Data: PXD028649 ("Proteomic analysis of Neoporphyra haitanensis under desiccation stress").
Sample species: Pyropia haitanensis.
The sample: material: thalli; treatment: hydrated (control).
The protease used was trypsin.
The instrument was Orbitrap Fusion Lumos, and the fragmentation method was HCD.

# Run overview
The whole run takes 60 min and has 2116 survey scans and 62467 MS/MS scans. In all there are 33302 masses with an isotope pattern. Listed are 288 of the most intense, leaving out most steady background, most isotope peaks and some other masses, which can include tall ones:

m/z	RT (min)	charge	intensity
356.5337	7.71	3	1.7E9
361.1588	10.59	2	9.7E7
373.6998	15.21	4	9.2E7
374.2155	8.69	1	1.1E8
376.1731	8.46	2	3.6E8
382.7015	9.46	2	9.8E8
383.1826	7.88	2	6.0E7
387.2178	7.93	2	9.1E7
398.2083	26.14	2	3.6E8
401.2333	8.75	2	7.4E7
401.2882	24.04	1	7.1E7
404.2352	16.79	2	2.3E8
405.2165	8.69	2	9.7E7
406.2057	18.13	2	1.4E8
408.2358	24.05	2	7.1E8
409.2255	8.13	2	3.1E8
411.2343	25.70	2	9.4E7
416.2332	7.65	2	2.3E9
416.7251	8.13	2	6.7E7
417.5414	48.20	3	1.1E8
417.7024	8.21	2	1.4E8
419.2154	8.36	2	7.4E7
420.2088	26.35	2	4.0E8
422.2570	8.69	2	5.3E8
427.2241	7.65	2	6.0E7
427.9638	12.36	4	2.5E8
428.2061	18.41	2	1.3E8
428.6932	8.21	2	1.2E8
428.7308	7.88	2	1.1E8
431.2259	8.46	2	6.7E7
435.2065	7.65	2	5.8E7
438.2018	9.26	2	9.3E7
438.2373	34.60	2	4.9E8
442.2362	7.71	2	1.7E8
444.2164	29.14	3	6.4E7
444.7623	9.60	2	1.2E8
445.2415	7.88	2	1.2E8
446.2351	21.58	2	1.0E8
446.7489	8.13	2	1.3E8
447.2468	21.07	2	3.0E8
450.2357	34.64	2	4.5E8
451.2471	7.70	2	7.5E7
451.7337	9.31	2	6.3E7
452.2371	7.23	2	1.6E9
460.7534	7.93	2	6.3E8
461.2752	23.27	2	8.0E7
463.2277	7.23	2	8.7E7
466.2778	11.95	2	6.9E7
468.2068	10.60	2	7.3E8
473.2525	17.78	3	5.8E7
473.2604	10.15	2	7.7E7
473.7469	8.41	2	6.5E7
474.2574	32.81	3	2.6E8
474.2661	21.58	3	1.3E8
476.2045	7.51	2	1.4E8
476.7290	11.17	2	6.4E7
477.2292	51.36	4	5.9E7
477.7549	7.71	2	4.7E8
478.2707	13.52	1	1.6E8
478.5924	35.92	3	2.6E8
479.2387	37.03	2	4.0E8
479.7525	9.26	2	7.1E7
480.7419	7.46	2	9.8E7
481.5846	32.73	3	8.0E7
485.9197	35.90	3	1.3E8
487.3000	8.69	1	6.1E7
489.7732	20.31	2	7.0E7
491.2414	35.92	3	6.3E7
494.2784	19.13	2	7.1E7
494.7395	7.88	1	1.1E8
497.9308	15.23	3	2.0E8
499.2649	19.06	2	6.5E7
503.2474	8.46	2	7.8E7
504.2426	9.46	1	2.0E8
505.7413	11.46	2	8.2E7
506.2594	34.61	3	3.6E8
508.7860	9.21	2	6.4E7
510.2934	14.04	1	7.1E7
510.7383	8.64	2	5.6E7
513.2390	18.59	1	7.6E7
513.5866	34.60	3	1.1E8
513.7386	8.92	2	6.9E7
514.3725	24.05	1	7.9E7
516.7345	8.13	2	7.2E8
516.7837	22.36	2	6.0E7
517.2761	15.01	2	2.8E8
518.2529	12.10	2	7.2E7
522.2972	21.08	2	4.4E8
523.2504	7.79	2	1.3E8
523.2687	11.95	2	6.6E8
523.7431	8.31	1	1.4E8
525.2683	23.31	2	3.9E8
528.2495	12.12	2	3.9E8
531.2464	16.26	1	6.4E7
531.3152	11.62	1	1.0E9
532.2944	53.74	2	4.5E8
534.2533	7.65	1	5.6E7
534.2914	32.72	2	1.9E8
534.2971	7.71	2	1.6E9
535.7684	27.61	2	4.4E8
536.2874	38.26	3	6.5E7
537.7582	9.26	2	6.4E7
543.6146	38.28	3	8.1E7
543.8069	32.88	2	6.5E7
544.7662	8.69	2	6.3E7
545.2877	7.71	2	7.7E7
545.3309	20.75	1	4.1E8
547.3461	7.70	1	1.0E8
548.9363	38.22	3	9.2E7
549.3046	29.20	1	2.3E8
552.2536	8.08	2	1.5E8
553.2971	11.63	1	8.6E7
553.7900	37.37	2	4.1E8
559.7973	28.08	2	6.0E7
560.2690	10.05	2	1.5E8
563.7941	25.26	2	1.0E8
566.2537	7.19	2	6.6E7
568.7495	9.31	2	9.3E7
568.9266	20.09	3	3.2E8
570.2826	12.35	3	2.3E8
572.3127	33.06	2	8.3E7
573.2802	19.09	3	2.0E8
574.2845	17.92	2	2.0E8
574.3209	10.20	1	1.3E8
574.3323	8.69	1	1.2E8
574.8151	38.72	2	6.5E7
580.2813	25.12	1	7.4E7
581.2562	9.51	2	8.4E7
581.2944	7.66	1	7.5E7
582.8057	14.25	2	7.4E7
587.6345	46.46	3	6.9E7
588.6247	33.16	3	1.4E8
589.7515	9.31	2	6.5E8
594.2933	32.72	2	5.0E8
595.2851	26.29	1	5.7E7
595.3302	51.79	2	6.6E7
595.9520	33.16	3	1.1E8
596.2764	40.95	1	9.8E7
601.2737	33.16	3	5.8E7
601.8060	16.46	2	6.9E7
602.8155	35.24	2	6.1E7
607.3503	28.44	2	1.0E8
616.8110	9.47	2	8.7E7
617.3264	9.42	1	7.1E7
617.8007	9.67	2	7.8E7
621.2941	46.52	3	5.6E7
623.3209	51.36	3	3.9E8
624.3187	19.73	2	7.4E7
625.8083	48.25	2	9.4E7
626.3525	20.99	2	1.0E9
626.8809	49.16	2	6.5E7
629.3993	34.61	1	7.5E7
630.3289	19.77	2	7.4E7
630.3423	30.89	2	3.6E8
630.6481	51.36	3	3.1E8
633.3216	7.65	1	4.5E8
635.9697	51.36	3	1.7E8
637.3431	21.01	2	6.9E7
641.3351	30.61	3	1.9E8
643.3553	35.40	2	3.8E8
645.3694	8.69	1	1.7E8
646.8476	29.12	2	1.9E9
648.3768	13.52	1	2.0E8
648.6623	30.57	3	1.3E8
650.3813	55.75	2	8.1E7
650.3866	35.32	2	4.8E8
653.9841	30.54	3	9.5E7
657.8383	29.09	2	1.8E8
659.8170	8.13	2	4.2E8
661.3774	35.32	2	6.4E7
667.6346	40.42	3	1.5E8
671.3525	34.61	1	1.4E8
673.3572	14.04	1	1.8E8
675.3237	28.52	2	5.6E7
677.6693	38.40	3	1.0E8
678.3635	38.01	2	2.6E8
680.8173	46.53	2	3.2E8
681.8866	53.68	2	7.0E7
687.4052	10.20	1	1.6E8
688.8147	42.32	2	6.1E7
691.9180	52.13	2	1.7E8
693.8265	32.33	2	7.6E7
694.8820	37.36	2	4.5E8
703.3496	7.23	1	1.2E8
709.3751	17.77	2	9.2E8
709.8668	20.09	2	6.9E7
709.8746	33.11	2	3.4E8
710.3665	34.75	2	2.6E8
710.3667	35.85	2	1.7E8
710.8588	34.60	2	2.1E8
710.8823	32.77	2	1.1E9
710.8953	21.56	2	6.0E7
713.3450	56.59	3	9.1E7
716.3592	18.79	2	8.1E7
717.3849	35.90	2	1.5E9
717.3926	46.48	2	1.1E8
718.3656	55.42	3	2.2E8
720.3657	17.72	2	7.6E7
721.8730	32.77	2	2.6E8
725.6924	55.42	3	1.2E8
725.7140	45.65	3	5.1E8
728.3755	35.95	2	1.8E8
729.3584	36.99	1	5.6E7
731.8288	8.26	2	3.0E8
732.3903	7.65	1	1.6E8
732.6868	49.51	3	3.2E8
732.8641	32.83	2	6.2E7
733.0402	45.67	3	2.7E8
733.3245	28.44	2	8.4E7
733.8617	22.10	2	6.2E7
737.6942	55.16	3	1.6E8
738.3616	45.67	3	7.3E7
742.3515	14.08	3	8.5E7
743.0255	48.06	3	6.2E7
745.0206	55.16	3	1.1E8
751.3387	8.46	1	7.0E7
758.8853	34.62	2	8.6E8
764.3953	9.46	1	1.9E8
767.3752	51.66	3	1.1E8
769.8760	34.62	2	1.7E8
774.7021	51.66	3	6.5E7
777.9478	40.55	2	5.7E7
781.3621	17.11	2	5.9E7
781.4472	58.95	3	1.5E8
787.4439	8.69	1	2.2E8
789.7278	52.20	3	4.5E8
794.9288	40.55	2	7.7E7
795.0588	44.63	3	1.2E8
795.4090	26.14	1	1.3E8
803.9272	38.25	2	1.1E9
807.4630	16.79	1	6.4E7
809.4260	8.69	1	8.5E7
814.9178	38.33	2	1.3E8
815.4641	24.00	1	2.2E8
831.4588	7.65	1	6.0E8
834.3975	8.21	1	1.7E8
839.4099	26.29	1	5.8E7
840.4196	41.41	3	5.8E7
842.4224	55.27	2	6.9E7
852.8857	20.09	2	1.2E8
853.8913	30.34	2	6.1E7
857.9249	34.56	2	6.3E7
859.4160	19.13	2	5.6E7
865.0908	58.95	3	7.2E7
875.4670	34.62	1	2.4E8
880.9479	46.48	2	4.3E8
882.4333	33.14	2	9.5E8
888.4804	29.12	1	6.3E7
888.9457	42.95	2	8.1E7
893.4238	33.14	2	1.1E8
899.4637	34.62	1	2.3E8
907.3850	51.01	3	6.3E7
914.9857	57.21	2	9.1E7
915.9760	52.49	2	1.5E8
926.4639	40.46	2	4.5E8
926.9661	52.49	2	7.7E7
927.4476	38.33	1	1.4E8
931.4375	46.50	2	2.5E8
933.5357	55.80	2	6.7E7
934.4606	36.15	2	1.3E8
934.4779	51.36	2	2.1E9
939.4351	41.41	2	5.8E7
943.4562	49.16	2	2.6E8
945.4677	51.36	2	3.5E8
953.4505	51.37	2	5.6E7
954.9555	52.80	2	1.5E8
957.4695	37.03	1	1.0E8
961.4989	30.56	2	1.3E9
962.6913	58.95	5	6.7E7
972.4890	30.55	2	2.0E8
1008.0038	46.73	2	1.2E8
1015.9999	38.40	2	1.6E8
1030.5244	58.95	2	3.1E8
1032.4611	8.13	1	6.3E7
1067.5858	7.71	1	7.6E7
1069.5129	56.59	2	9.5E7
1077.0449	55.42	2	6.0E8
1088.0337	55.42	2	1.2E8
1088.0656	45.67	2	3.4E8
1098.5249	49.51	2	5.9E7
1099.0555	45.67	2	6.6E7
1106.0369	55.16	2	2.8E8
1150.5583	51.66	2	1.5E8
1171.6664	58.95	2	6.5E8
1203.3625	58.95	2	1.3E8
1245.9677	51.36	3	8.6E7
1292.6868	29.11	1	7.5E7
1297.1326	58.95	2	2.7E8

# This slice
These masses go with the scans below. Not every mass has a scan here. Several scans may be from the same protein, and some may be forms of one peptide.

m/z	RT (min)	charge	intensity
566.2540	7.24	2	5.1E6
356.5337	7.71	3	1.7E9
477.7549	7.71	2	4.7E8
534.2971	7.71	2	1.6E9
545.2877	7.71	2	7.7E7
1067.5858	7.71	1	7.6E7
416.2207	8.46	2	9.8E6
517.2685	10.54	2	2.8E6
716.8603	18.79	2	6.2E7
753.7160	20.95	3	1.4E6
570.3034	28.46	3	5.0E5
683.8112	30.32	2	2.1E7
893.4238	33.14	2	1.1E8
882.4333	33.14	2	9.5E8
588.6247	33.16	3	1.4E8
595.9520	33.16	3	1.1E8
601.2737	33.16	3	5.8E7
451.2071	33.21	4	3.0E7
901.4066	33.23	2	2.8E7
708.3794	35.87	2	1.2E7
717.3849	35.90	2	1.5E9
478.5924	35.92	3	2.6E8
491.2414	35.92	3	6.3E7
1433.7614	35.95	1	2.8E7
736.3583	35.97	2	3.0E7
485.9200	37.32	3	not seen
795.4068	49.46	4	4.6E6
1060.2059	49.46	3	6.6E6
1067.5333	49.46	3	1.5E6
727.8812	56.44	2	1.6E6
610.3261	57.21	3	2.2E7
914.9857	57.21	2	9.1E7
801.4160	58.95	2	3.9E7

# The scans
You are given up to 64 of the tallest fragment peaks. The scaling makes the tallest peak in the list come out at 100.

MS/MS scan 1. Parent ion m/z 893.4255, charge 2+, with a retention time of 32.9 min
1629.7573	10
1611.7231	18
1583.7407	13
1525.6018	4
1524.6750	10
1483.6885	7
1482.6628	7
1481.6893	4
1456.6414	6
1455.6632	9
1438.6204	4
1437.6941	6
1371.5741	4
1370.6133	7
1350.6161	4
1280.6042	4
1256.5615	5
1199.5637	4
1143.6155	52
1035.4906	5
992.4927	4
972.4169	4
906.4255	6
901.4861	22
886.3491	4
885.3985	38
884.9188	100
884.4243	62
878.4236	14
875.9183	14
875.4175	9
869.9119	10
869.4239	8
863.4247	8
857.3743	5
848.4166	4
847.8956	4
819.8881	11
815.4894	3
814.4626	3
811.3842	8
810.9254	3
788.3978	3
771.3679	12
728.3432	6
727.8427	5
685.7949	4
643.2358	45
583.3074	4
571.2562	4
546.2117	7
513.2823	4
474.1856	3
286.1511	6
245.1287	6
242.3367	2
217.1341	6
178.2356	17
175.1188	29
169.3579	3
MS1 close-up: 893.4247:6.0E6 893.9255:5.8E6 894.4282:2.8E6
Fragment matches: y1 = 175.1188, y7 = 814.4626, y8 = 901.4861, y10 = 1143.6155, y11 = 1280.6042, y13^2+ = 727.8427, y14^2+ = 771.3679, y15^2+ = 819.8881, b2 = 245.1287, b6 = 643.2358, b12 = 1256.5615, b14 = 1483.6885, b15 = 1611.7231, y2-NH3 = 286.1511, y4-NH3 = 513.2823, y12-NH3 = 1350.6161, y14-NH3 = 1524.6750, y15-NH3^2+ = 811.3842, a2 = 217.1341, a15 = 1583.7407, prec-H2O^2+ = 884.4243, prec-NH3^2+ = 884.9188, y13^2+ iso1 = 728.3432
Top candidate: FPSSSDLESVQGNIQR with a sodium ion in place of a proton (+21.982 Da); the site is not settled - 90%

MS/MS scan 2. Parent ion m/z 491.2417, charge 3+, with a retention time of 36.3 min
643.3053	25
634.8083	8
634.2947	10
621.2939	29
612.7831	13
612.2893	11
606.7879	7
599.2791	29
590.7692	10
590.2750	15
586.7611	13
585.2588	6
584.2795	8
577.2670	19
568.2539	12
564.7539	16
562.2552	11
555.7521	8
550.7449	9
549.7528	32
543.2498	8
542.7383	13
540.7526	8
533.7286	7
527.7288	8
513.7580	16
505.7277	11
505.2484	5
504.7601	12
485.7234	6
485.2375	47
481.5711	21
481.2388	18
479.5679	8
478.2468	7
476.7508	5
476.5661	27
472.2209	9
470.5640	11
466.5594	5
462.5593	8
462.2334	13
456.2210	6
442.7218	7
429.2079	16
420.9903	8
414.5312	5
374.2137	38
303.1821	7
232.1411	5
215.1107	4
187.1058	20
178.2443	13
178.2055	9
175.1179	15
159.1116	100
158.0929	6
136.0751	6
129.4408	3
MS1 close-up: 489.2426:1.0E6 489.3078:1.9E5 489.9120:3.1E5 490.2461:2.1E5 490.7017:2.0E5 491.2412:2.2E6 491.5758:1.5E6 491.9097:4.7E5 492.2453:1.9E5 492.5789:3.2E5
Fragment matches: y1 = 175.1179, y2 = 232.1411, y3 = 303.1821, y4 = 374.2137, y10^2+ = 485.7234, y12^2+ = 586.7611, y13^2+ = 643.3053, y13^3+ = 429.2079, b2 = 187.1058, y1-NH3 = 158.0929, y2-NH3 = 215.1107, y11-NH3^2+ = 527.7288, y13-H2O^2+ = 634.2947, a2 = 159.1116, prec-H2O^3+ = 485.2375
Top candidate: SVITTTISAADAAGR with a calcium ion in place of two protons (+37.947 Da); the site is not settled - 90%

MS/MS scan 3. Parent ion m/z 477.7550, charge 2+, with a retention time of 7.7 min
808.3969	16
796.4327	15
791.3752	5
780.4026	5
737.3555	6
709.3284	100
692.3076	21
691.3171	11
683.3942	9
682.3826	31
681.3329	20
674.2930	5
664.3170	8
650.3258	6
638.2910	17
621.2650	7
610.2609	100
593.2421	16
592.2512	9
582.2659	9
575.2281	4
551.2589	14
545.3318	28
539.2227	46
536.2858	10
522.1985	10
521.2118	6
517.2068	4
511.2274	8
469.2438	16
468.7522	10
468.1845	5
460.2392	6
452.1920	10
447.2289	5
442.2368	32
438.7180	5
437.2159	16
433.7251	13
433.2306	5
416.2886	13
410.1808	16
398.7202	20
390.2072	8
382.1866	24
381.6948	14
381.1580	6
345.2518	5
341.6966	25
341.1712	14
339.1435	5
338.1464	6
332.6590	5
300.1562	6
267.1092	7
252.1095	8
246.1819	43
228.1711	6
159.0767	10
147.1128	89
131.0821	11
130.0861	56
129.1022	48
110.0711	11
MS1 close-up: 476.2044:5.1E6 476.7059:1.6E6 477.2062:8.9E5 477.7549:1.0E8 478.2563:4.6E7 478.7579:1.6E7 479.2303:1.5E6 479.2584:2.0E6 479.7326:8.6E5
Fragment matches: y1 = 147.1128, y2 = 246.1819, y3 = 345.2518, y4 = 416.2886, y5 = 545.3318, y6^2+ = 341.6966, y7 = 796.4327, y7^2+ = 398.7202, y8^2+ = 442.2368, b2 = 159.0767, b4 = 410.1808, b5 = 539.2227, b6 = 610.2609, b7 = 709.3284, b8 = 808.3969, y1-H2O = 129.1022, y1-NH3 = 130.0861, y2-H2O = 228.1711, y7-NH3^2+ = 390.2072, y8-H2O^2+ = 433.2306, y8-NH3^2+ = 433.7251, b5-H2O = 521.2118, b5-NH3 = 522.1985, b6-H2O = 592.2512, b7-H2O = 691.3171, b7-NH3 = 692.3076, b8-NH3 = 791.3752, a2 = 131.0821, a4 = 382.1866, a5 = 511.2274, a6 = 582.2659, a7 = 681.3329, a8 = 780.4026, prec-H2O^2+ = 468.7522, prec-NH3^2+ = 469.2438, NH internal = 252.1095, HE internal = 267.1092, EAV internal = 300.1562, HEA internal = 338.1464, SNH internal = 339.1435, HEAV internal = 437.2159, NHEA internal = 452.1920, SNHE internal = 468.1845, immonium H = 110.0711
Top candidate: ASNHEAVVK - 99%

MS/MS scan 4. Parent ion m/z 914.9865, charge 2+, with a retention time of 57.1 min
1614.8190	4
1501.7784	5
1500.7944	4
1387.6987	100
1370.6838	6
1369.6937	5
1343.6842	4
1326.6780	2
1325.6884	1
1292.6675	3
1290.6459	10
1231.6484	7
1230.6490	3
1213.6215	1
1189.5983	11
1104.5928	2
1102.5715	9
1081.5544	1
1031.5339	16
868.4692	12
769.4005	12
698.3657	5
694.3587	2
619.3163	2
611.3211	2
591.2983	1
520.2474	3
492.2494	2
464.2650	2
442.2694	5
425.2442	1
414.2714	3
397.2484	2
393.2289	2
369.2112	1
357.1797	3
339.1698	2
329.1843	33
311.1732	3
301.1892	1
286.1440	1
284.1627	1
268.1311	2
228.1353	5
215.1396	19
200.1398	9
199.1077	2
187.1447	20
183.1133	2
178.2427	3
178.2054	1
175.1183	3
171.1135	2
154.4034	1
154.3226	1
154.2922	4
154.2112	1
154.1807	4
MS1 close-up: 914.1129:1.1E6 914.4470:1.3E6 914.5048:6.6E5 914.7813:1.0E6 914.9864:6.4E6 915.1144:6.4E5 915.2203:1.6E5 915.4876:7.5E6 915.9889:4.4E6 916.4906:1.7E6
Fragment matches: y1 = 175.1183, y3 = 393.2289, y4 = 464.2650, y5 = 611.3211, y6 = 698.3657, y7 = 769.4005, y8 = 868.4692, y9 = 1031.5339, y10 = 1102.5715, y11 = 1189.5983, y12 = 1290.6459, y13 = 1387.6987, y13^2+ = 694.3587, y14 = 1500.7944, y15 = 1614.8190, b2 = 215.1396, b3 = 329.1843, b4 = 442.2694, y13-H2O = 1369.6937, y13-NH3 = 1370.6838, b3-H2O = 311.1732, b4-NH3 = 425.2442, a2 = 187.1447, a3 = 301.1892, a4 = 414.2714, VA internal = 171.1135, PT internal = 199.1077, LN-CO internal = 200.1398, LN internal = 228.1353, PTSA internal = 357.1797
Top candidate: TLNLPTSAYVASFAFAR - 99%

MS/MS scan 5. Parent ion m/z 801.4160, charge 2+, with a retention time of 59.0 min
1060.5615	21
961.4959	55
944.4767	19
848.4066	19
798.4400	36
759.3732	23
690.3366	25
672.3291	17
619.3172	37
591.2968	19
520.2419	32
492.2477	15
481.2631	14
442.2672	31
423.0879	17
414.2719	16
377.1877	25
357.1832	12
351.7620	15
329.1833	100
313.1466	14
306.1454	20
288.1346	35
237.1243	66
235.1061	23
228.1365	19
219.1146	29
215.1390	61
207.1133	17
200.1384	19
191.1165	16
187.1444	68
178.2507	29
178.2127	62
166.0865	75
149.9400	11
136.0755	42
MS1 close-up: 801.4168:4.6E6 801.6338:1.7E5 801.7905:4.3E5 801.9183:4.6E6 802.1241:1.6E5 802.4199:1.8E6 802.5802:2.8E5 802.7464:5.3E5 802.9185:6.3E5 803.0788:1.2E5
Compared with scan 4, the neutral mass is about 227.14 Da lighter. Recurring here: that scan's b2, b3 and b4. Moved by the same mass: scan 4's y3 to 166.0865 (y1 here), y4 to 237.1243 (y2 here).
Fragment matches: y1 = 166.0865, y2 = 237.1243, b2 = 215.1390, b3 = 329.1833, b4 = 442.2672, b8 = 798.4400, b9 = 961.4959, b10 = 1060.5615, y2-H2O = 219.1146, b9-NH3 = 944.4767, a2 = 187.1444, a4 = 414.2719, LN-CO internal = 200.1384, AY-CO internal = 207.1133, LN internal = 228.1365, AY internal = 235.1061, ASF-H2O internal = 288.1346, ASF internal = 306.1454, PTSAY internal = 520.2419, immonium Y = 136.0755
Top candidate: TLNLPTSAYVASFAF - 99%

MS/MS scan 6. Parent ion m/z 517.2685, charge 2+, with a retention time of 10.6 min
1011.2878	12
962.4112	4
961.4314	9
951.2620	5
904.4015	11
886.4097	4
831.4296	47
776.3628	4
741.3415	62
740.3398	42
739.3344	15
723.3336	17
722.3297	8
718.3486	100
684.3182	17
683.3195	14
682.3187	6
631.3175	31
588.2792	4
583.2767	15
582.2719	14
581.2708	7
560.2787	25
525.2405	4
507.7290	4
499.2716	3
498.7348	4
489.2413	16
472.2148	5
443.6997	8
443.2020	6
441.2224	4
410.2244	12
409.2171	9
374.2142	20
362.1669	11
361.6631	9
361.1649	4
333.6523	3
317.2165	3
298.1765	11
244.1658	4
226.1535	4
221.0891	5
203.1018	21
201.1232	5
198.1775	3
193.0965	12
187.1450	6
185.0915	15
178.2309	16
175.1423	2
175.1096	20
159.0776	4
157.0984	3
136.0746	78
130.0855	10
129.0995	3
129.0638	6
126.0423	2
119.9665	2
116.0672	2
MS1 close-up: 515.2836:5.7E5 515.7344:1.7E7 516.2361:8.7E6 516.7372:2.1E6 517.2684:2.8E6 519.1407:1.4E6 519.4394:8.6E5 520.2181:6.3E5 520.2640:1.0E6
Fragment matches: y4 = 374.2142, y5 = 489.2413, y6 = 560.2787, y7 = 631.3175, y8 = 718.3486, y9 = 831.4296, b2 = 203.1018, y5-NH3 = 472.2148, b2-H2O = 185.0915, b3-H2O = 298.1765, a2 = 175.1096
Top candidate: TTISAADAAGR - 99%

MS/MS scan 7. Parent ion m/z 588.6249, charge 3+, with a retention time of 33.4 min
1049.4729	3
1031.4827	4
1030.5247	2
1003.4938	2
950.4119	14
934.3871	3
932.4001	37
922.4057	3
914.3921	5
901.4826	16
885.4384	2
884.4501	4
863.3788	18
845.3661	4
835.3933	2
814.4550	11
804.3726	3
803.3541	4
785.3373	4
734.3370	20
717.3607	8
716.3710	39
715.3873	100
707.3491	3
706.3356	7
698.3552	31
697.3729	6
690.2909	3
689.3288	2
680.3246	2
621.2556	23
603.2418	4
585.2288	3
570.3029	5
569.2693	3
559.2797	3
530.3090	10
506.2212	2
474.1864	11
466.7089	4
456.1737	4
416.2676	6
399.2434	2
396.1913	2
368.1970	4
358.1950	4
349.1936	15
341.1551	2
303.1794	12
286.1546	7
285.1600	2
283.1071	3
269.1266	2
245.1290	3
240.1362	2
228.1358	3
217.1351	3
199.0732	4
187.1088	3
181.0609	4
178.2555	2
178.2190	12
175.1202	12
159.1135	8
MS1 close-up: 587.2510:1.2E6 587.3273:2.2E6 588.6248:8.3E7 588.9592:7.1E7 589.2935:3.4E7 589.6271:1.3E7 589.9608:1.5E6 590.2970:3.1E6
Relative to scan 1, this peptide measures about 21.98 Da lighter. Shared peaks include that scan's b2, y1, y7 and y8. Moved by the same mass: scan 1's b6 to 621.2556.
Fragment matches: y1 = 175.1202, y2 = 303.1794, y3 = 416.2676, y4 = 530.3090, y6 = 715.3873, y6^2+ = 358.1950, y7 = 814.4550, y8 = 901.4826, y9 = 1030.5247, b2 = 245.1290, b5 = 506.2212, b6 = 621.2556, b7 = 734.3370, b8 = 863.3788, b9 = 950.4119, b10 = 1049.4729, y2-NH3 = 286.1546, y5-NH3 = 570.3029, y6-NH3 = 698.3552, y8-NH3 = 884.4501, b6-H2O = 603.2418, b8-H2O = 845.3661, b9-H2O = 932.4001, b10-H2O = 1031.4827, a2 = 217.1351, SV-CO internal = 159.1135, SV internal = 187.1088, VQ internal = 228.1358, PSSSD internal = 474.1864
Top candidate: FPSSSDLESVQGNIQR - 99%

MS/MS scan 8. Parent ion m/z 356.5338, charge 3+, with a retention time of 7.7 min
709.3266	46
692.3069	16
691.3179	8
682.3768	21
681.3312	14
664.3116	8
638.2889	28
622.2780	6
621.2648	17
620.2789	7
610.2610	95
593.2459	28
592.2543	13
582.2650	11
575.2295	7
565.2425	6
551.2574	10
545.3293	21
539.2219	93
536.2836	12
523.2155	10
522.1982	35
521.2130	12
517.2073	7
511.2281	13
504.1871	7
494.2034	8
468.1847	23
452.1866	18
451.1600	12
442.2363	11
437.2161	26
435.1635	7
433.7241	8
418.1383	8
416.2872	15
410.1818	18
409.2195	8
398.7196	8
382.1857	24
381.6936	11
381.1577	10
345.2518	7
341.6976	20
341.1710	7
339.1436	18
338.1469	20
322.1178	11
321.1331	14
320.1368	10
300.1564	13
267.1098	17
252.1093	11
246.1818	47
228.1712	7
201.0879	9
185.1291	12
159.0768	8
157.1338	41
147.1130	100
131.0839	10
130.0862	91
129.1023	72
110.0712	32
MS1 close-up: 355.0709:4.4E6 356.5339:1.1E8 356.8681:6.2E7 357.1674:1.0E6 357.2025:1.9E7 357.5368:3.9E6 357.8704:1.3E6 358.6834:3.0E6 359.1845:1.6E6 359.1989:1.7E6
Compared with scan 3, the neutral mass is about 113.08 Da heavier. The two peak together, so the shorter may have broken off the longer in the ion source. The peaks in common include scan 3's y1, y2, y3, y4, y5, y6^2+, y7^2+ and y8^2+.
Fragment matches: y1 = 147.1130, y2 = 246.1818, y3 = 345.2518, y4 = 416.2872, y5 = 545.3293, y6^2+ = 341.6976, y7^2+ = 398.7196, y8^2+ = 442.2363, b2 = 185.1291, y1-H2O = 129.1023, y1-NH3 = 130.0862, y2-H2O = 228.1712, y8-NH3^2+ = 433.7241, a2 = 157.1338, EAV internal = 300.1564, HEA-H2O internal = 320.1368, SNH-H2O internal = 321.1331, HEA internal = 338.1469, SNH internal = 339.1436, ASNH internal = 410.1818, HEAV internal = 437.2161, NHEA internal = 452.1866, SNHE internal = 468.1847, immonium H = 110.0712
Top candidate: LASNHEAVVK - 99%

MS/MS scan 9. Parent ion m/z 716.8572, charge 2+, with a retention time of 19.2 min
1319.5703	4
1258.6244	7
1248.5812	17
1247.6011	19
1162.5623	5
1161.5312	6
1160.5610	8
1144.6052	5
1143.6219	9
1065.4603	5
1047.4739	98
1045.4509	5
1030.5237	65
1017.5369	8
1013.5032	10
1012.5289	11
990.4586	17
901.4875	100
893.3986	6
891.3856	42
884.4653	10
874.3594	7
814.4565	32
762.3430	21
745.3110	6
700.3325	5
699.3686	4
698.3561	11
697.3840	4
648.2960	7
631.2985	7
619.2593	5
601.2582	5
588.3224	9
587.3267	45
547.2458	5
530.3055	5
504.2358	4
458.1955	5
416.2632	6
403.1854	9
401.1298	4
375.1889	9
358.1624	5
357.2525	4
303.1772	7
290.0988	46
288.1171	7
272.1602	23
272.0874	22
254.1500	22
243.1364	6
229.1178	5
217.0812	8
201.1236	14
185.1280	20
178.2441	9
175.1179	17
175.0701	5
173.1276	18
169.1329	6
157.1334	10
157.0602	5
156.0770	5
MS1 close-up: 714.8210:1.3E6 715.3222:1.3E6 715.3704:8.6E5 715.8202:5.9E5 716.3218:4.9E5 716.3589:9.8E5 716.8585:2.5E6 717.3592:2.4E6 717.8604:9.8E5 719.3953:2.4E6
Compared with scan 7, the neutral mass is about 331.15 Da lighter. Shared peaks include that scan's y1, y2, y3, y4, y7, y8 and y9. Moved by the same mass: that scan's b5 to 175.0701 (b2 here), b6 to 290.0988 (b3 here), b7 to 403.1854 (b4 here), b9 to 619.2593 (b6 here).
Fragment matches: y1 = 175.1179, y2 = 303.1772, y3 = 416.2632, y4 = 530.3055, y5 = 587.3267, y7 = 814.4565, y8 = 901.4875, y9 = 1030.5237, y10 = 1143.6219, y11 = 1258.6244, b2 = 175.0701, b3 = 290.0988, b4 = 403.1854, b6 = 619.2593, y6-NH3 = 698.3561, y8-NH3 = 884.4653, y9-H2O = 1012.5289, y9-NH3 = 1013.5032, b2-H2O = 157.0602, b3-H2O = 272.0874, b6-H2O = 601.2582, a4 = 375.1889, DL-CO internal = 201.1236, ES internal = 217.0812, DL internal = 229.1178, LE internal = 243.1364, DLE internal = 358.1624
Top candidate: SSDLESVQGNIQR - 99%

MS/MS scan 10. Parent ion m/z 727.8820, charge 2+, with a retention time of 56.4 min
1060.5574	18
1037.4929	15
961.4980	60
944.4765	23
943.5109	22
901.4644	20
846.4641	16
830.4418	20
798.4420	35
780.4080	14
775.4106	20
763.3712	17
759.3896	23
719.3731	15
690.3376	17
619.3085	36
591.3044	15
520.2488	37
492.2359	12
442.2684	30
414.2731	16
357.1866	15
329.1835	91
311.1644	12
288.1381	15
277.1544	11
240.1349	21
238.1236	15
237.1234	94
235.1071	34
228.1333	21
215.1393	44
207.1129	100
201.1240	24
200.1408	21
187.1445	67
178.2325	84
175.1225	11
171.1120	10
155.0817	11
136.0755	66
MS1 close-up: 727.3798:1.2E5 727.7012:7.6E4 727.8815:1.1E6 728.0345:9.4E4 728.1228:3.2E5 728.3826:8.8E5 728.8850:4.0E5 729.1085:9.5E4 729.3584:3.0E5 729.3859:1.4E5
Against scan 5, this peptide measures about 147.07 Da lighter. Recurring here: that scan's b2, b3, b4, b8, b9 and b10.
Fragment matches: y2 = 237.1234, b2 = 215.1393, b3 = 329.1835, b4 = 442.2684, b8 = 798.4420, b9 = 961.4980, b10 = 1060.5574, b9-NH3 = 944.4765, a2 = 187.1445, a4 = 414.2731, prec-NH3^2+ = 719.3731, VA internal = 171.1120, LN-CO internal = 200.1408, AY-CO internal = 207.1129, LN internal = 228.1333, AY internal = 235.1071, PTSAYV internal = 619.3085, immonium Y = 136.0755
Top candidate: TLNLPTSAYVASFA - 99%

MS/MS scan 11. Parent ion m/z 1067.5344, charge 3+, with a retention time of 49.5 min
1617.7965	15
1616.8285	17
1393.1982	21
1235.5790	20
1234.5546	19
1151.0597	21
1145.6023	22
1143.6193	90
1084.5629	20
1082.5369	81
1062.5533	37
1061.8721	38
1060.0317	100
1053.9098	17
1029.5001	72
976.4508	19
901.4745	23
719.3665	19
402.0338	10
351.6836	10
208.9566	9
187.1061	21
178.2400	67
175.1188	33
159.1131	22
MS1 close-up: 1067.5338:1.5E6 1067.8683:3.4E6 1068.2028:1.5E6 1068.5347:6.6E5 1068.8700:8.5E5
Fragment matches: y1 = 175.1188, y8 = 901.4745, y10 = 1143.6193, y20^2+ = 1060.0317, b2 = 187.1061, b11 = 1082.5369, b15^2+ = 719.3665, b21^2+ = 1029.5001, y24-NH3^2+ = 1234.5546, a2 = 159.1131, prec-NH3^3+ = 1061.8721
Top candidate: SVITTTISAADAAGRFPSSSDLESVQGNIQR with a sodium ion in place of a proton (+21.982 Da) (unlocalised) - 40%

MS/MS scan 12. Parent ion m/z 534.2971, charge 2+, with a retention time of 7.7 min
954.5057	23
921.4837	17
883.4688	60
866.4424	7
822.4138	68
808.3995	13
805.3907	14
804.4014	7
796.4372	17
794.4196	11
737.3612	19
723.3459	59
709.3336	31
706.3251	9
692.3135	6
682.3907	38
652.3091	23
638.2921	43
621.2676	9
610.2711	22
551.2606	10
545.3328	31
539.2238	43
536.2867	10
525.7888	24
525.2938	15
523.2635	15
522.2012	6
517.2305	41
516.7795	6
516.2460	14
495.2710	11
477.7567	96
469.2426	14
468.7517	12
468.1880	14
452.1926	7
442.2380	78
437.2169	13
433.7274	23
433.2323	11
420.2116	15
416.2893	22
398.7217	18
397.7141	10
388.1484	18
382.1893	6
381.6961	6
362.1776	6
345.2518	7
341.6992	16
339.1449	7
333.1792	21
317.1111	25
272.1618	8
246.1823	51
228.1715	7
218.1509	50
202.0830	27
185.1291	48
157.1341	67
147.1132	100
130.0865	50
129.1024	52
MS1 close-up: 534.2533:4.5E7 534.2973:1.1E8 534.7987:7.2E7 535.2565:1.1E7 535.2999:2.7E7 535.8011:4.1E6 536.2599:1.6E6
Same neutral mass as scan 8, at another charge and at about the same time. Shared peaks include scan 8's y1, y2, y3, y4, y5, y6^2+, y7^2+ and y8^2+.
Fragment matches: y1 = 147.1132, y2 = 246.1823, y3 = 345.2518, y4 = 416.2893, y5 = 545.3328, y6 = 682.3907, y6^2+ = 341.6992, y7 = 796.4372, y7^2+ = 398.7217, y8 = 883.4688, y8^2+ = 442.2380, y9 = 954.5057, y9^2+ = 477.7567, b2 = 185.1291, b3 = 272.1618, b5 = 523.2635, b6 = 652.3091, b7 = 723.3459, b7^2+ = 362.1776, b8 = 822.4138, b9 = 921.4837, y1-H2O = 129.1024, y1-NH3 = 130.0865, y2-H2O = 228.1715, y8-NH3 = 866.4424, y8-H2O^2+ = 433.2323, y8-NH3^2+ = 433.7274, y9-H2O^2+ = 468.7517, y9-NH3^2+ = 469.2426, b7-NH3 = 706.3251, b8-H2O = 804.4014, b8-NH3 = 805.3907, a2 = 157.1341, a5 = 495.2710, a8 = 794.4196, prec-H2O^2+ = 525.2938, prec-NH3^2+ = 525.7888, SN internal = 202.0830, SNH internal = 339.1449, HEAV internal = 437.2169, NHEA internal = 452.1926, SNHE internal = 468.1880
Top candidate: LASNHEAVVK - 99%

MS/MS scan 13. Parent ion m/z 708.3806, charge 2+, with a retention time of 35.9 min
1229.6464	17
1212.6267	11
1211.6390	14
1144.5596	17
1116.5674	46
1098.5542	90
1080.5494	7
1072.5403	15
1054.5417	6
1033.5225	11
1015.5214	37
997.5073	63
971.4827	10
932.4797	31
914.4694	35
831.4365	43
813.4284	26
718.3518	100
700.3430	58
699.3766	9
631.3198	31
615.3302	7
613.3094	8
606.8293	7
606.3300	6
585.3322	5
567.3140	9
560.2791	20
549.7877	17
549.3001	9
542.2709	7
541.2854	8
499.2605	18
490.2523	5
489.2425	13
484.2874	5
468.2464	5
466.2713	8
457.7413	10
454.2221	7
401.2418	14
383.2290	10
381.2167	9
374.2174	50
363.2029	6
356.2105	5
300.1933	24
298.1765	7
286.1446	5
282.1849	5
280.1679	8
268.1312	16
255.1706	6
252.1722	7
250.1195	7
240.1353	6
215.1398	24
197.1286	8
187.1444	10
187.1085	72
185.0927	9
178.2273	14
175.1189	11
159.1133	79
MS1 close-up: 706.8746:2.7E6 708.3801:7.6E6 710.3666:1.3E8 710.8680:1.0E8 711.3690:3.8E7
Fragment matches: y1 = 175.1189, y4 = 374.2174, y5 = 489.2425, y6 = 560.2791, y7 = 631.3198, y8 = 718.3518, y9 = 831.4365, y10 = 914.4694, y10^2+ = 457.7413, y11 = 1015.5214, y12 = 1116.5674, y13 = 1229.6464, y13^2+ = 615.3302, b2 = 187.1085, b3 = 300.1933, b4 = 401.2418, b6 = 585.3322, y6-H2O = 542.2709, y7-H2O = 613.3094, y8-H2O = 700.3430, y9-H2O = 813.4284, y11-H2O = 997.5073, y11-H2O^2+ = 499.2605, y12-H2O = 1098.5542, y12-H2O^2+ = 549.7877, y13-H2O = 1211.6390, y13-NH3 = 1212.6267, y13-H2O^2+ = 606.3300, b3-H2O = 282.1849, b4-H2O = 383.2290, b6-H2O = 567.3140, a2 = 159.1133, prec-H2O^2+ = 699.3766, TT(-18.01) internal = 185.0927, IT-CO internal = 187.1444, T(-18.01)I internal = 197.1286, IT internal = 215.1398, TT(-18.01)I-H2O internal = 280.1679, TT(-18.01)I internal = 298.1765, y13-H2O^2+ iso1 = 606.8293
Top candidate: SVITTT(-18.01)ISAADAAGR - 45% or SVITT(-18.01)TISAADAAGR - 45%

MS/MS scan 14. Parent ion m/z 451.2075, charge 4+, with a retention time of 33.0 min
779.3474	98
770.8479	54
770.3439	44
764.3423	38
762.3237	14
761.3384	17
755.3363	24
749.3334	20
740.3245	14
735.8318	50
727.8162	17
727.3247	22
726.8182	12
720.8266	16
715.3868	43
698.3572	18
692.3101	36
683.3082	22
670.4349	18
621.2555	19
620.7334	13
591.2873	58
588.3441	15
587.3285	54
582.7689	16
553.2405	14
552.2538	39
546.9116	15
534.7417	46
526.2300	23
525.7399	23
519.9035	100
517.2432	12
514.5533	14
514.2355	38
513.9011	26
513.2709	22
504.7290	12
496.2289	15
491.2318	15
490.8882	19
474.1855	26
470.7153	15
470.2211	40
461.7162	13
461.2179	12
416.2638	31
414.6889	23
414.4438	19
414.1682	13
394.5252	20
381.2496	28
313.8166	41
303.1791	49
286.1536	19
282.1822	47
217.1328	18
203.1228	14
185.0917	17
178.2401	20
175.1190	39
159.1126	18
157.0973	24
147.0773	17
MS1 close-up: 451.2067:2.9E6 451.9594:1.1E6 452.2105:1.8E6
Against scan 7, this peptide measures about 37.95 Da heavier. Shared peaks include scan 7's b6, y1, y2, y3 and y6.
Fragment matches: y1 = 175.1190, y2 = 303.1791, y3 = 416.2638, y5 = 587.3285, y6 = 715.3868, y9^2+ = 534.7417, y10^2+ = 591.2873, y12^2+ = 692.3101, y13^2+ = 735.8318, y14^2+ = 779.3474, y15^4+ = 414.4438, b6 = 621.2555, y2-NH3 = 286.1536, y6-NH3 = 698.3572, y9-H2O^2+ = 525.7399, y9-NH3^2+ = 526.2300, y10-NH3^2+ = 582.7689, y12-H2O^2+ = 683.3082, y13-NH3^2+ = 727.3247, y14-H2O^2+ = 770.3439, a2 = 217.1328, PS-CO internal = 157.0973, PS internal = 185.0917, PSSSD internal = 474.1855, y14-H2O^2+ iso1 = 770.8479
Top candidate: FPSSSDLESVQGNIQR with a calcium ion in place of two protons (+37.947 Da) (unlocalised) - 90%

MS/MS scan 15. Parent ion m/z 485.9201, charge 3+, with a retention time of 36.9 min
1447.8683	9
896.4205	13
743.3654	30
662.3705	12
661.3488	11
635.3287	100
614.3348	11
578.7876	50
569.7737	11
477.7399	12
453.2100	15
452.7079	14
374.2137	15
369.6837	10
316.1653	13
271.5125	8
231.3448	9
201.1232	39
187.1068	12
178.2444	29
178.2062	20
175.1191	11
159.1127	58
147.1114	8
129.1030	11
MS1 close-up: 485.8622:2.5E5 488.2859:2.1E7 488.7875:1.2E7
Fragment matches: y1 = 175.1191, y4 = 374.2137, y10^2+ = 477.7399, y12^2+ = 578.7876, y13^2+ = 635.3287, b2 = 187.1068, y12-H2O^2+ = 569.7737, a2 = 159.1127, IS internal = 201.1232
Top candidate: SVITTTISAADAAGR with a sodium ion in place of a proton (+21.982 Da) (unlocalised) - 40%

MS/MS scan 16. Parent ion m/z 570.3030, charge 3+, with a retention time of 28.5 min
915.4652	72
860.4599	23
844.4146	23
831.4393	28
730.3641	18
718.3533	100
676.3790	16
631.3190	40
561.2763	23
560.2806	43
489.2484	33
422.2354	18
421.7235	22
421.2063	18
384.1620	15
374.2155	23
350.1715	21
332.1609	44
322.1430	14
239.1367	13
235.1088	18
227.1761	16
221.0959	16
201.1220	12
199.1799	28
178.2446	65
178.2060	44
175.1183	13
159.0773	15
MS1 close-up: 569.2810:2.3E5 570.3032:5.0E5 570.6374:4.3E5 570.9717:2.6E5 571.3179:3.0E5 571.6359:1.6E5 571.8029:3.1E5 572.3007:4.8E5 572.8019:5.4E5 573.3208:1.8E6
Compared with scan 6, this peptide measures about 675.36 Da heavier. The peaks in common include that scan's y4, y5, y6, y7, y8 and y9.
Fragment matches: y1 = 175.1183, y4 = 374.2155, y5 = 489.2484, y6 = 560.2806, y7 = 631.3190, y8 = 718.3533, y9 = 831.4393, b6 = 676.3790, y10-NH3 = 915.4652, b8-H2O = 860.4599, SA internal = 159.0773
Top candidate: M(+15.99)KSVITTTISAADAAGR - 99%

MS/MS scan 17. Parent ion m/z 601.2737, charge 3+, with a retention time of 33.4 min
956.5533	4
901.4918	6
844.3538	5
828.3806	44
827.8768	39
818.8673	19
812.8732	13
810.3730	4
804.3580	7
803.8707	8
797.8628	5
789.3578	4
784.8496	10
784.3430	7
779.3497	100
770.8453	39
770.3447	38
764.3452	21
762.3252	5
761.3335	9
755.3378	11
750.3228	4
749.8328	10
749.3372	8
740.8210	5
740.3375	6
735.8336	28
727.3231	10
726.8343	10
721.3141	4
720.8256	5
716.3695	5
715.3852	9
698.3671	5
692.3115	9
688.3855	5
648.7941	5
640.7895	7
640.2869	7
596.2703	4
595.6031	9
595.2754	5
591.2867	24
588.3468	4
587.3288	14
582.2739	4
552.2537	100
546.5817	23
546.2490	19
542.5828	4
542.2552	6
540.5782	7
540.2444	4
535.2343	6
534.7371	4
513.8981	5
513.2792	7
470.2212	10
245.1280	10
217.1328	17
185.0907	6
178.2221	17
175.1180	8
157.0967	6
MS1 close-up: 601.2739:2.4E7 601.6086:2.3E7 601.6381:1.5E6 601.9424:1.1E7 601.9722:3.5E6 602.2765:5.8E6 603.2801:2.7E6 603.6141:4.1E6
The same neutral mass as scan 14, at another charge and at about the same time. Recurring here: that scan's y1, y5, y6, y9^2+, y10^2+, y12^2+, y13^2+ and y14^2+.
Fragment matches: y1 = 175.1180, y5 = 587.3288, y6 = 715.3852, y8 = 901.4918, y9^2+ = 534.7371, y10^2+ = 591.2867, y11^2+ = 648.7941, y12^2+ = 692.3115, y13^2+ = 735.8336, y14^2+ = 779.3497, y15^2+ = 827.8768, y15^3+ = 552.2537, b2 = 245.1280, y4-NH3 = 513.2792, y6-NH3 = 698.3671, y10-H2O^2+ = 582.2739, y11-NH3^2+ = 640.2869, y13-H2O^2+ = 726.8343, y13-NH3^2+ = 727.3231, y14-H2O^2+ = 770.3447, y14-NH3^2+ = 770.8453, y15-H2O^2+ = 818.8673, a2 = 217.1328, prec-H2O^3+ = 595.2754, prec-NH3^3+ = 595.6031, PS-CO internal = 157.0967, PS internal = 185.0907, y11-NH3^2+ iso1 = 640.7895, y15^2+ iso1 = 828.3806
Top candidate: FPSSSDLESVQGNIQR plus a calcium ion in place of two protons (+37.947 Da), site not determined - 90%

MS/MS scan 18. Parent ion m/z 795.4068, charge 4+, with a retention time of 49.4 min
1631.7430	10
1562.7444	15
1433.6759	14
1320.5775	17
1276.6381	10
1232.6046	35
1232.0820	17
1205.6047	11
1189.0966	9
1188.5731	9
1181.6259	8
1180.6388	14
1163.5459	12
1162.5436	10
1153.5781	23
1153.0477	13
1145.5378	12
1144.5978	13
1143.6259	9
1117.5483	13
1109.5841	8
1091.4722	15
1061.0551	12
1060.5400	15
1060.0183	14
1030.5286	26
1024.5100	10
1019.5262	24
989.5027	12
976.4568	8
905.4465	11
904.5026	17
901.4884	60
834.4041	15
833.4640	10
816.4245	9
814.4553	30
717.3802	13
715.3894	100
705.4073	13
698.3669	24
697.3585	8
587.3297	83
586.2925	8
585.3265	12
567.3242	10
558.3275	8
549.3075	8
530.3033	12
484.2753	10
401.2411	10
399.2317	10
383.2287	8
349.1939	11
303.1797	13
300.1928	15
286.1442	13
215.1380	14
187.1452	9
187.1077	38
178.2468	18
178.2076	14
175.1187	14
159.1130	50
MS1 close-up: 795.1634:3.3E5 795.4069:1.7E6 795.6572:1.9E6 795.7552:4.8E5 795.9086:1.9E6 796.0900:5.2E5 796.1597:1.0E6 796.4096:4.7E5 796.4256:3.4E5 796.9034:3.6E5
Compared with scan 7, this peptide measures about 1414.75 Da heavier. Recurring here: scan 7's y1, y2, y4, y6, y7, y8 and y9.
Fragment matches: y1 = 175.1187, y2 = 303.1797, y4 = 530.3033, y5 = 587.3297, y6 = 715.3894, y7 = 814.4553, y8 = 901.4884, y9 = 1030.5286, y10 = 1143.6259, y19^2+ = 1024.5100, y20^2+ = 1060.0183, y21^2+ = 1117.5483, y22^2+ = 1153.0477, y23^2+ = 1188.5731, y24^2+ = 1232.0820, b2 = 187.1077, b3 = 300.1928, b4 = 401.2411, b11 = 1060.5400, b25^2+ = 1232.6046, y3-NH3 = 399.2317, y6-NH3 = 698.3669, b4-H2O = 383.2287, b5-H2O = 484.2753, b6-H2O = 585.3265, a2 = 159.1130, IT-CO internal = 187.1452, IT internal = 215.1380
Top candidate: SVITTTISAADAAGRFPSSSDLESVQGNIQR - 99%

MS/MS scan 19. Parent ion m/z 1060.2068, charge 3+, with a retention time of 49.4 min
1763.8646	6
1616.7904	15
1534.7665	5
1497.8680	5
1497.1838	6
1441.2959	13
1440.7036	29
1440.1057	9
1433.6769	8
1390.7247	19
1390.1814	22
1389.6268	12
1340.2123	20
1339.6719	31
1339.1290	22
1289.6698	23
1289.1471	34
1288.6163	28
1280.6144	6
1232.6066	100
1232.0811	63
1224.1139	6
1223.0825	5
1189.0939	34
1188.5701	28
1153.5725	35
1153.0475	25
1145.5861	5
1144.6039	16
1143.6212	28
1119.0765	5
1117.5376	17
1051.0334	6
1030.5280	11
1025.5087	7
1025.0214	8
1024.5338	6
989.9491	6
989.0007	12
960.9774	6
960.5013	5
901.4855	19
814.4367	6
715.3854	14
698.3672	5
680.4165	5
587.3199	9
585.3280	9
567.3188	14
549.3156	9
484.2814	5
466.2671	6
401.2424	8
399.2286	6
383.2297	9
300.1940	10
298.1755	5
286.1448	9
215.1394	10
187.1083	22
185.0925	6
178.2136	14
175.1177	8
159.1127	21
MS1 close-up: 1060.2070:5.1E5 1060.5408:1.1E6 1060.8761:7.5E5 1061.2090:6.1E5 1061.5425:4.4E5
The same neutral mass as scan 18, in a different charge state and at about the same time. Recurring here: that scan's y7, y8, y9, y10, y21^2+, y22^2+, y23^2+ and y24^2+.
Fragment matches: y1 = 175.1177, y5 = 587.3199, y6 = 715.3854, y7 = 814.4367, y8 = 901.4855, y9 = 1030.5280, y10 = 1143.6212, y15 = 1616.7904, y16 = 1763.8646, y18^2+ = 989.0007, y21^2+ = 1117.5376, y22^2+ = 1153.0475, y23^2+ = 1188.5701, y24^2+ = 1232.0811, y25^2+ = 1288.6163, b2 = 187.1083, b3 = 300.1940, b4 = 401.2424, b20^2+ = 960.9774, b25^2+ = 1232.6066, y3-NH3 = 399.2286, y6-NH3 = 698.3672, y20-H2O^2+ = 1051.0334, y24-H2O^2+ = 1223.0825, b4-H2O = 383.2297, b5-H2O = 484.2814, b6-H2O = 585.3280, b25-NH3^2+ = 1224.1139, a2 = 159.1127, PS internal = 185.0925, IT internal = 215.1394
Top candidate: SVITTTISAADAAGRFPSSSDLESVQGNIQR - 99%

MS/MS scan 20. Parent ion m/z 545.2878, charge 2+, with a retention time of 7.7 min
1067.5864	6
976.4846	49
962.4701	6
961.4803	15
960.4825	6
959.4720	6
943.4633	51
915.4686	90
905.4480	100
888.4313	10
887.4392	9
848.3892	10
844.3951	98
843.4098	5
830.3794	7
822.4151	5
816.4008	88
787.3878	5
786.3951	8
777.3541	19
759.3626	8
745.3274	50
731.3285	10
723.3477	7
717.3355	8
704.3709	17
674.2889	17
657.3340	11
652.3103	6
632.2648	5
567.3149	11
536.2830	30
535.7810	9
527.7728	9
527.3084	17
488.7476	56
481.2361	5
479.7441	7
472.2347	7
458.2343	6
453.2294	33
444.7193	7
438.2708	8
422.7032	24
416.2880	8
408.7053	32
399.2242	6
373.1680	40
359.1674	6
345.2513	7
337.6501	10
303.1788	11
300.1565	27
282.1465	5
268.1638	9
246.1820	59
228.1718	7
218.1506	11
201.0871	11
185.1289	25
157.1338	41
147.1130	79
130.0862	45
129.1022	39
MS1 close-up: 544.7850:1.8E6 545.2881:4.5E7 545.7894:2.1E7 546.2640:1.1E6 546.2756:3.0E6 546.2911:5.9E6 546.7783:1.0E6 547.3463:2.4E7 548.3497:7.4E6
Against scan 12, this peptide measures about 21.98 Da heavier. Recurring here: that scan's b2, y1, y2, y3 and y4. Moved by the same mass, divided by the ion's charge: scan 12's b6 to 674.2889, b7 to 745.3274, b7^2+ to 373.1680, b8 to 844.3951, b9 to 943.4633.
Fragment matches: y1 = 147.1130, y2 = 246.1820, y3 = 345.2513, y4 = 416.2880, y5 = 567.3149, y6 = 704.3709, y8 = 905.4480, y8^2+ = 453.2294, y9 = 976.4846, y9^2+ = 488.7476, b2 = 185.1289, b6 = 674.2889, b6^2+ = 337.6501, b7 = 745.3274, b7^2+ = 373.1680, b8 = 844.3951, b8^2+ = 422.7032, b9 = 943.4633, b9^2+ = 472.2347, y1-H2O = 129.1022, y1-NH3 = 130.0862, y2-H2O = 228.1718, y8-H2O = 887.4392, y8-NH3 = 888.4313, y8-NH3^2+ = 444.7193, y9-H2O^2+ = 479.7441, a2 = 157.1338, a7 = 717.3355, a8 = 816.4008, a9 = 915.4686, prec-H2O^2+ = 536.2830
Top candidate: LASNHEAVVK with a sodium ion in place of a proton (+21.982 Da) (unlocalised) - 90%

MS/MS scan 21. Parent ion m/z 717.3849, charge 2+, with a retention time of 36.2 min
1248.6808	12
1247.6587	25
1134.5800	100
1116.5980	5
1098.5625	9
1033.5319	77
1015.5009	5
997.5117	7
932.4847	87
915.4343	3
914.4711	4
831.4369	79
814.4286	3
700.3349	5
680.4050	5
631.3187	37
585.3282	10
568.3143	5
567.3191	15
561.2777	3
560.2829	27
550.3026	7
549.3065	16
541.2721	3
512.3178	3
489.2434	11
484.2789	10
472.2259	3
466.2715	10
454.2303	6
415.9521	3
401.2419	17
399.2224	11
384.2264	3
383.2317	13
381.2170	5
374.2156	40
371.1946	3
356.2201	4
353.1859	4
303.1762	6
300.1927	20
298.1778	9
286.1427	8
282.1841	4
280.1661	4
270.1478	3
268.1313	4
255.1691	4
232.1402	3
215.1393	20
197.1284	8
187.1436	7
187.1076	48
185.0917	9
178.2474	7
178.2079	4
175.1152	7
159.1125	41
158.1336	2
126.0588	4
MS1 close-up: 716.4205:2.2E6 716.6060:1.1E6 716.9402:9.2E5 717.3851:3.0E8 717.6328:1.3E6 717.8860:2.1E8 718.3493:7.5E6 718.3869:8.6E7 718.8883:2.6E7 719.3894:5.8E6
Compared with scan 2, this peptide measures about 37.95 Da lighter. The peaks in common include that scan's b2, y2, y3 and y4.
Fragment matches: y2 = 232.1402, y3 = 303.1762, y4 = 374.2156, y5 = 489.2434, y6 = 560.2829, y7 = 631.3187, y9 = 831.4369, y10 = 932.4847, y11 = 1033.5319, y12 = 1134.5800, y13 = 1247.6587, b2 = 187.1076, b3 = 300.1927, b4 = 401.2419, y8-H2O = 700.3349, y10-H2O = 914.4711, b3-H2O = 282.1841, b4-H2O = 383.2317, b5-H2O = 484.2789, b6-H2O = 585.3282, a2 = 159.1125, IT-CO internal = 187.1436, IT-H2O internal = 197.1284, IT internal = 215.1393
Top candidate: SVITTTISAADAAGR - 99%

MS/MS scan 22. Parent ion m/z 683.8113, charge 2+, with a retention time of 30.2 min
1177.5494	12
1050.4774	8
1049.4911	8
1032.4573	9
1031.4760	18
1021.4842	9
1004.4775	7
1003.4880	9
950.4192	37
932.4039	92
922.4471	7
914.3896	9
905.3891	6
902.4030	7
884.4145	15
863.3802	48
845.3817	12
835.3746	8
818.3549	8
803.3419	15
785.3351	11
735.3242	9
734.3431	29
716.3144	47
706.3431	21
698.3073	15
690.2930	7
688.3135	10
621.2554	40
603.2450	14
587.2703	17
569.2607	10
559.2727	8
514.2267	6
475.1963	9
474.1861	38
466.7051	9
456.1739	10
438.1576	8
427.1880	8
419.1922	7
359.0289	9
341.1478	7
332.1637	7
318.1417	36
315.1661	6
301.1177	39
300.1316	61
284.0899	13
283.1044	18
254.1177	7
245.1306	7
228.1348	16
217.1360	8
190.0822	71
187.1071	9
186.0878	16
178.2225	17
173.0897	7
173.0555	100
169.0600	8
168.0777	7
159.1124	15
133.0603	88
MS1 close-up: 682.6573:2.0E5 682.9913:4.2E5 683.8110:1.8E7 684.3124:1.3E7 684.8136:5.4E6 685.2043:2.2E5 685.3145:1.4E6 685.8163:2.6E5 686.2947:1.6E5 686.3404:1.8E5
Compared with scan 7, this peptide measures about 397.24 Da lighter. Recurring here: scan 7's b2, b6, b7, b8, b9 and b10. Moved by the same mass: that scan's y4 to 133.0603 (y1 here), y6 to 318.1417 (y3 here).
Fragment matches: y1 = 133.0603, y2 = 190.0822, y3 = 318.1417, b2 = 245.1306, b3 = 332.1637, b4 = 419.1922, b6 = 621.2554, b7 = 734.3431, b8 = 863.3802, b9 = 950.4192, b10 = 1049.4911, b11 = 1177.5494, y2-NH3 = 173.0555, y3-H2O = 300.1316, y3-NH3 = 301.1177, b6-H2O = 603.2450, b7-H2O = 716.3144, b8-H2O = 845.3817, b9-H2O = 932.4039, b10-H2O = 1031.4760, a2 = 217.1360, a7 = 706.3431, SV-CO internal = 159.1124, QG internal = 186.0878, SV internal = 187.1071, VQ internal = 228.1348, SVQ internal = 315.1661, PSSSD internal = 474.1861, PSSSDL internal = 587.2703
Top candidate: FPSSSDLESVQGN - 99%

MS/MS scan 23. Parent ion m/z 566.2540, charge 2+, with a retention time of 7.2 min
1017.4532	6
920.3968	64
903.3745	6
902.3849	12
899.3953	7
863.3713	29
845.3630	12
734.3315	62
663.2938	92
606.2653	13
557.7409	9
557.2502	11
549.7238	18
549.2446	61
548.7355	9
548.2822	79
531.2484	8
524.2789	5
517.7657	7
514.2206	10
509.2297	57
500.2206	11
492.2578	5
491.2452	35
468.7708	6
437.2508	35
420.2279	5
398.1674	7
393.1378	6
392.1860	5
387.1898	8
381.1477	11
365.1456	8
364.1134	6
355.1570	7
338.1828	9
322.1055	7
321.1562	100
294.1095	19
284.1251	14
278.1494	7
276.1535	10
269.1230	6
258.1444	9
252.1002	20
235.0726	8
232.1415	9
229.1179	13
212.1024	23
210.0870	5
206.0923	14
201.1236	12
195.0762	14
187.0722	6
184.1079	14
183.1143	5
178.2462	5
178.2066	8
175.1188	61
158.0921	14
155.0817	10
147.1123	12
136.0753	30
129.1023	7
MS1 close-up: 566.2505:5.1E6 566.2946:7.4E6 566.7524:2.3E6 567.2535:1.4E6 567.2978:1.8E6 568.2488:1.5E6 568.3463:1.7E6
Fragment matches: y1 = 147.1123, y2 = 276.1535, y4 = 491.2452, y5 = 606.2653, y6 = 663.2938, y7 = 734.3315, y8 = 863.3713, y9 = 920.3968, y10 = 1017.4532, y10^2+ = 509.2297, b2 = 212.1024, b3 = 269.1230, b4 = 398.1674, y1-H2O = 129.1023, y2-H2O = 258.1444, y3-NH3 = 387.1898, y8-H2O = 845.3630, y9-H2O = 902.3849, y9-NH3 = 903.3745, y10-H2O^2+ = 500.2206, b2-NH3 = 195.0762, b3-NH3 = 252.1002, a2 = 184.1079, prec-H2O^2+ = 557.2502, prec-NH3^2+ = 557.7409, PG internal = 155.0817, GE internal = 187.0722, PGE internal = 284.1251
Top candidate: NPGEAGDSQEK - 90%

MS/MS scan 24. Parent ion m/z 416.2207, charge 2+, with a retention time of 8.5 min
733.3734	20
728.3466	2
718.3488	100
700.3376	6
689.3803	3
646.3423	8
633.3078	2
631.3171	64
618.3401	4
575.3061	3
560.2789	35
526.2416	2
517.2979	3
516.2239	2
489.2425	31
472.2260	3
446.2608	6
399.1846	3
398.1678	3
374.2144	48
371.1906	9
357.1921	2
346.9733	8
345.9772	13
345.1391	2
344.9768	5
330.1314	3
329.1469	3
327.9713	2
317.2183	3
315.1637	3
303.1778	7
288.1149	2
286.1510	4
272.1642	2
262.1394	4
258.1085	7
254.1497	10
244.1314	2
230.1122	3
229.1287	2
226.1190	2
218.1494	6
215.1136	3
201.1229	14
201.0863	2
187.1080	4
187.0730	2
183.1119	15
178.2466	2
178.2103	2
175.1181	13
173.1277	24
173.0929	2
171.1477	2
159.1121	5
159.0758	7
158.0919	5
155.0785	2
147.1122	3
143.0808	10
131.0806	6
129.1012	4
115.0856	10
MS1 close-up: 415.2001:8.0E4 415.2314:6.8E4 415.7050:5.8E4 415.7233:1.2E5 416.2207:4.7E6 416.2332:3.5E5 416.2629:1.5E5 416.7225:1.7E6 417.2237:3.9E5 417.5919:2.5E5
Against scan 6, the neutral mass is about 202.10 Da lighter. The peaks in common include scan 6's y4, y5, y6, y7 and y8.
Fragment matches: y1 = 175.1181, y3 = 303.1778, y4 = 374.2144, y5 = 489.2425, y6 = 560.2789, y7 = 631.3171, y8 = 718.3488, b2 = 201.1229, b3 = 272.1642, y1-NH3 = 158.0919, y2-NH3 = 215.1136, y3-NH3 = 286.1510, y4-NH3 = 357.1921, y8-H2O = 700.3376, b2-H2O = 183.1119, b3-H2O = 254.1497, a2 = 173.1277, AA-CO internal = 115.0856, SA-CO internal = 131.0806, AA internal = 143.0808, SA internal = 159.0758, AD internal = 187.0730, SAA internal = 230.1122, AAD internal = 258.1085, AADA internal = 329.1469, SAAD internal = 345.1391
Top candidate: ISAADAAGR - 99%

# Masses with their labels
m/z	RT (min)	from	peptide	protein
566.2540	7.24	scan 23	NPGEAGDSQEK	cpeA
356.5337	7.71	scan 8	LASNHEAVVK	cpeA
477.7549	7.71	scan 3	ASNHEAVVK	cpeA
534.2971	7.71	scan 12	LASNHEAVVK	cpeA
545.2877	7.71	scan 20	LASNHEAVVK with a sodium ion in place of a proton (+21.982 Da) (unlocalised)	cpeA
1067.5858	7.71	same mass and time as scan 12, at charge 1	LASNHEAVVK	cpeA
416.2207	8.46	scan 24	ISAADAAGR	cpeA
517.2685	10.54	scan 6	TTISAADAAGR	cpeA
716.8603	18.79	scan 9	SSDLESVQGNIQR	cpeA
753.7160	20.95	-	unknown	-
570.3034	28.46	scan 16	M(+15.99)KSVITTTISAADAAGR	cpeA
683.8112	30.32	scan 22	FPSSSDLESVQGN	cpeA
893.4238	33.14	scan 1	FPSSSDLESVQGNIQR with a sodium ion in place of a proton (+21.982 Da); the site is not settled	cpeA
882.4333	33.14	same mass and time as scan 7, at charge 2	FPSSSDLESVQGNIQR	cpeA
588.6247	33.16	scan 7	FPSSSDLESVQGNIQR	cpeA
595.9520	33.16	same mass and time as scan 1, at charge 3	FPSSSDLESVQGNIQR plus a sodium ion in place of a proton (+21.982 Da), site not determined	cpeA
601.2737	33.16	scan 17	FPSSSDLESVQGNIQR, carrying a calcium ion in place of two protons (+37.947 Da) at an undetermined site	cpeA
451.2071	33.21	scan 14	FPSSSDLESVQGNIQR plus a calcium ion in place of two protons (+37.947 Da), site not determined	cpeA
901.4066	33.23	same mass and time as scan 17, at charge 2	FPSSSDLESVQGNIQR, carrying a calcium ion in place of two protons (+37.947 Da) at an undetermined site	cpeA
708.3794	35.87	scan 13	SVITTT(-18.01)ISAADAAGR (site uncertain)	cpeA
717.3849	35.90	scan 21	SVITTTISAADAAGR	cpeA
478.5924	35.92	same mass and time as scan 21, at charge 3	SVITTTISAADAAGR	cpeA
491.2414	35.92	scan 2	SVITTTISAADAAGR + a calcium ion in place of two protons (+37.947 Da) (site open)	cpeA
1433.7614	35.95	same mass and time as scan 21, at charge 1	SVITTTISAADAAGR	cpeA
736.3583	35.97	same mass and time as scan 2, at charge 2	SVITTTISAADAAGR plus a calcium ion in place of two protons (+37.947 Da), site not determined	cpeA
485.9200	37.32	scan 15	SVITTTISAADAAGR plus a sodium ion in place of a proton (+21.982 Da), site not determined (only a guess)	cpeA, if the peptide is right
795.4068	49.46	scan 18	SVITTTISAADAAGRFPSSSDLESVQGNIQR	cpeA
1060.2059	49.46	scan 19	SVITTTISAADAAGRFPSSSDLESVQGNIQR	cpeA
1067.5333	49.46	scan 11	SVITTTISAADAAGRFPSSSDLESVQGNIQR with a sodium ion in place of a proton (+21.982 Da); the site is not settled (only a guess)	cpeA, if the peptide is right
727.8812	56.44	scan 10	TLNLPTSAYVASFA	cpeA
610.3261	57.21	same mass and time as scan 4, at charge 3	TLNLPTSAYVASFAFAR	cpeA
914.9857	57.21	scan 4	TLNLPTSAYVASFAFAR	cpeA
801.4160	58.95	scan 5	TLNLPTSAYVASFAF	cpeA

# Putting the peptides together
- Scans 1, 2, 3, 4, 5, 6, 7, 8, 9, 10, 12, 13, 14, 16, 17, 18, 19, 20, 21, 22, 23 and 24: 14 peptides of R-phycoerythrin alpha chain (cpeA, O20206, Pyropia yezoensis). These scans cover residues 1-33, 44-53, 68-78 and 119-135 of its 164 residues. Scans 11 and 15 may belong here too.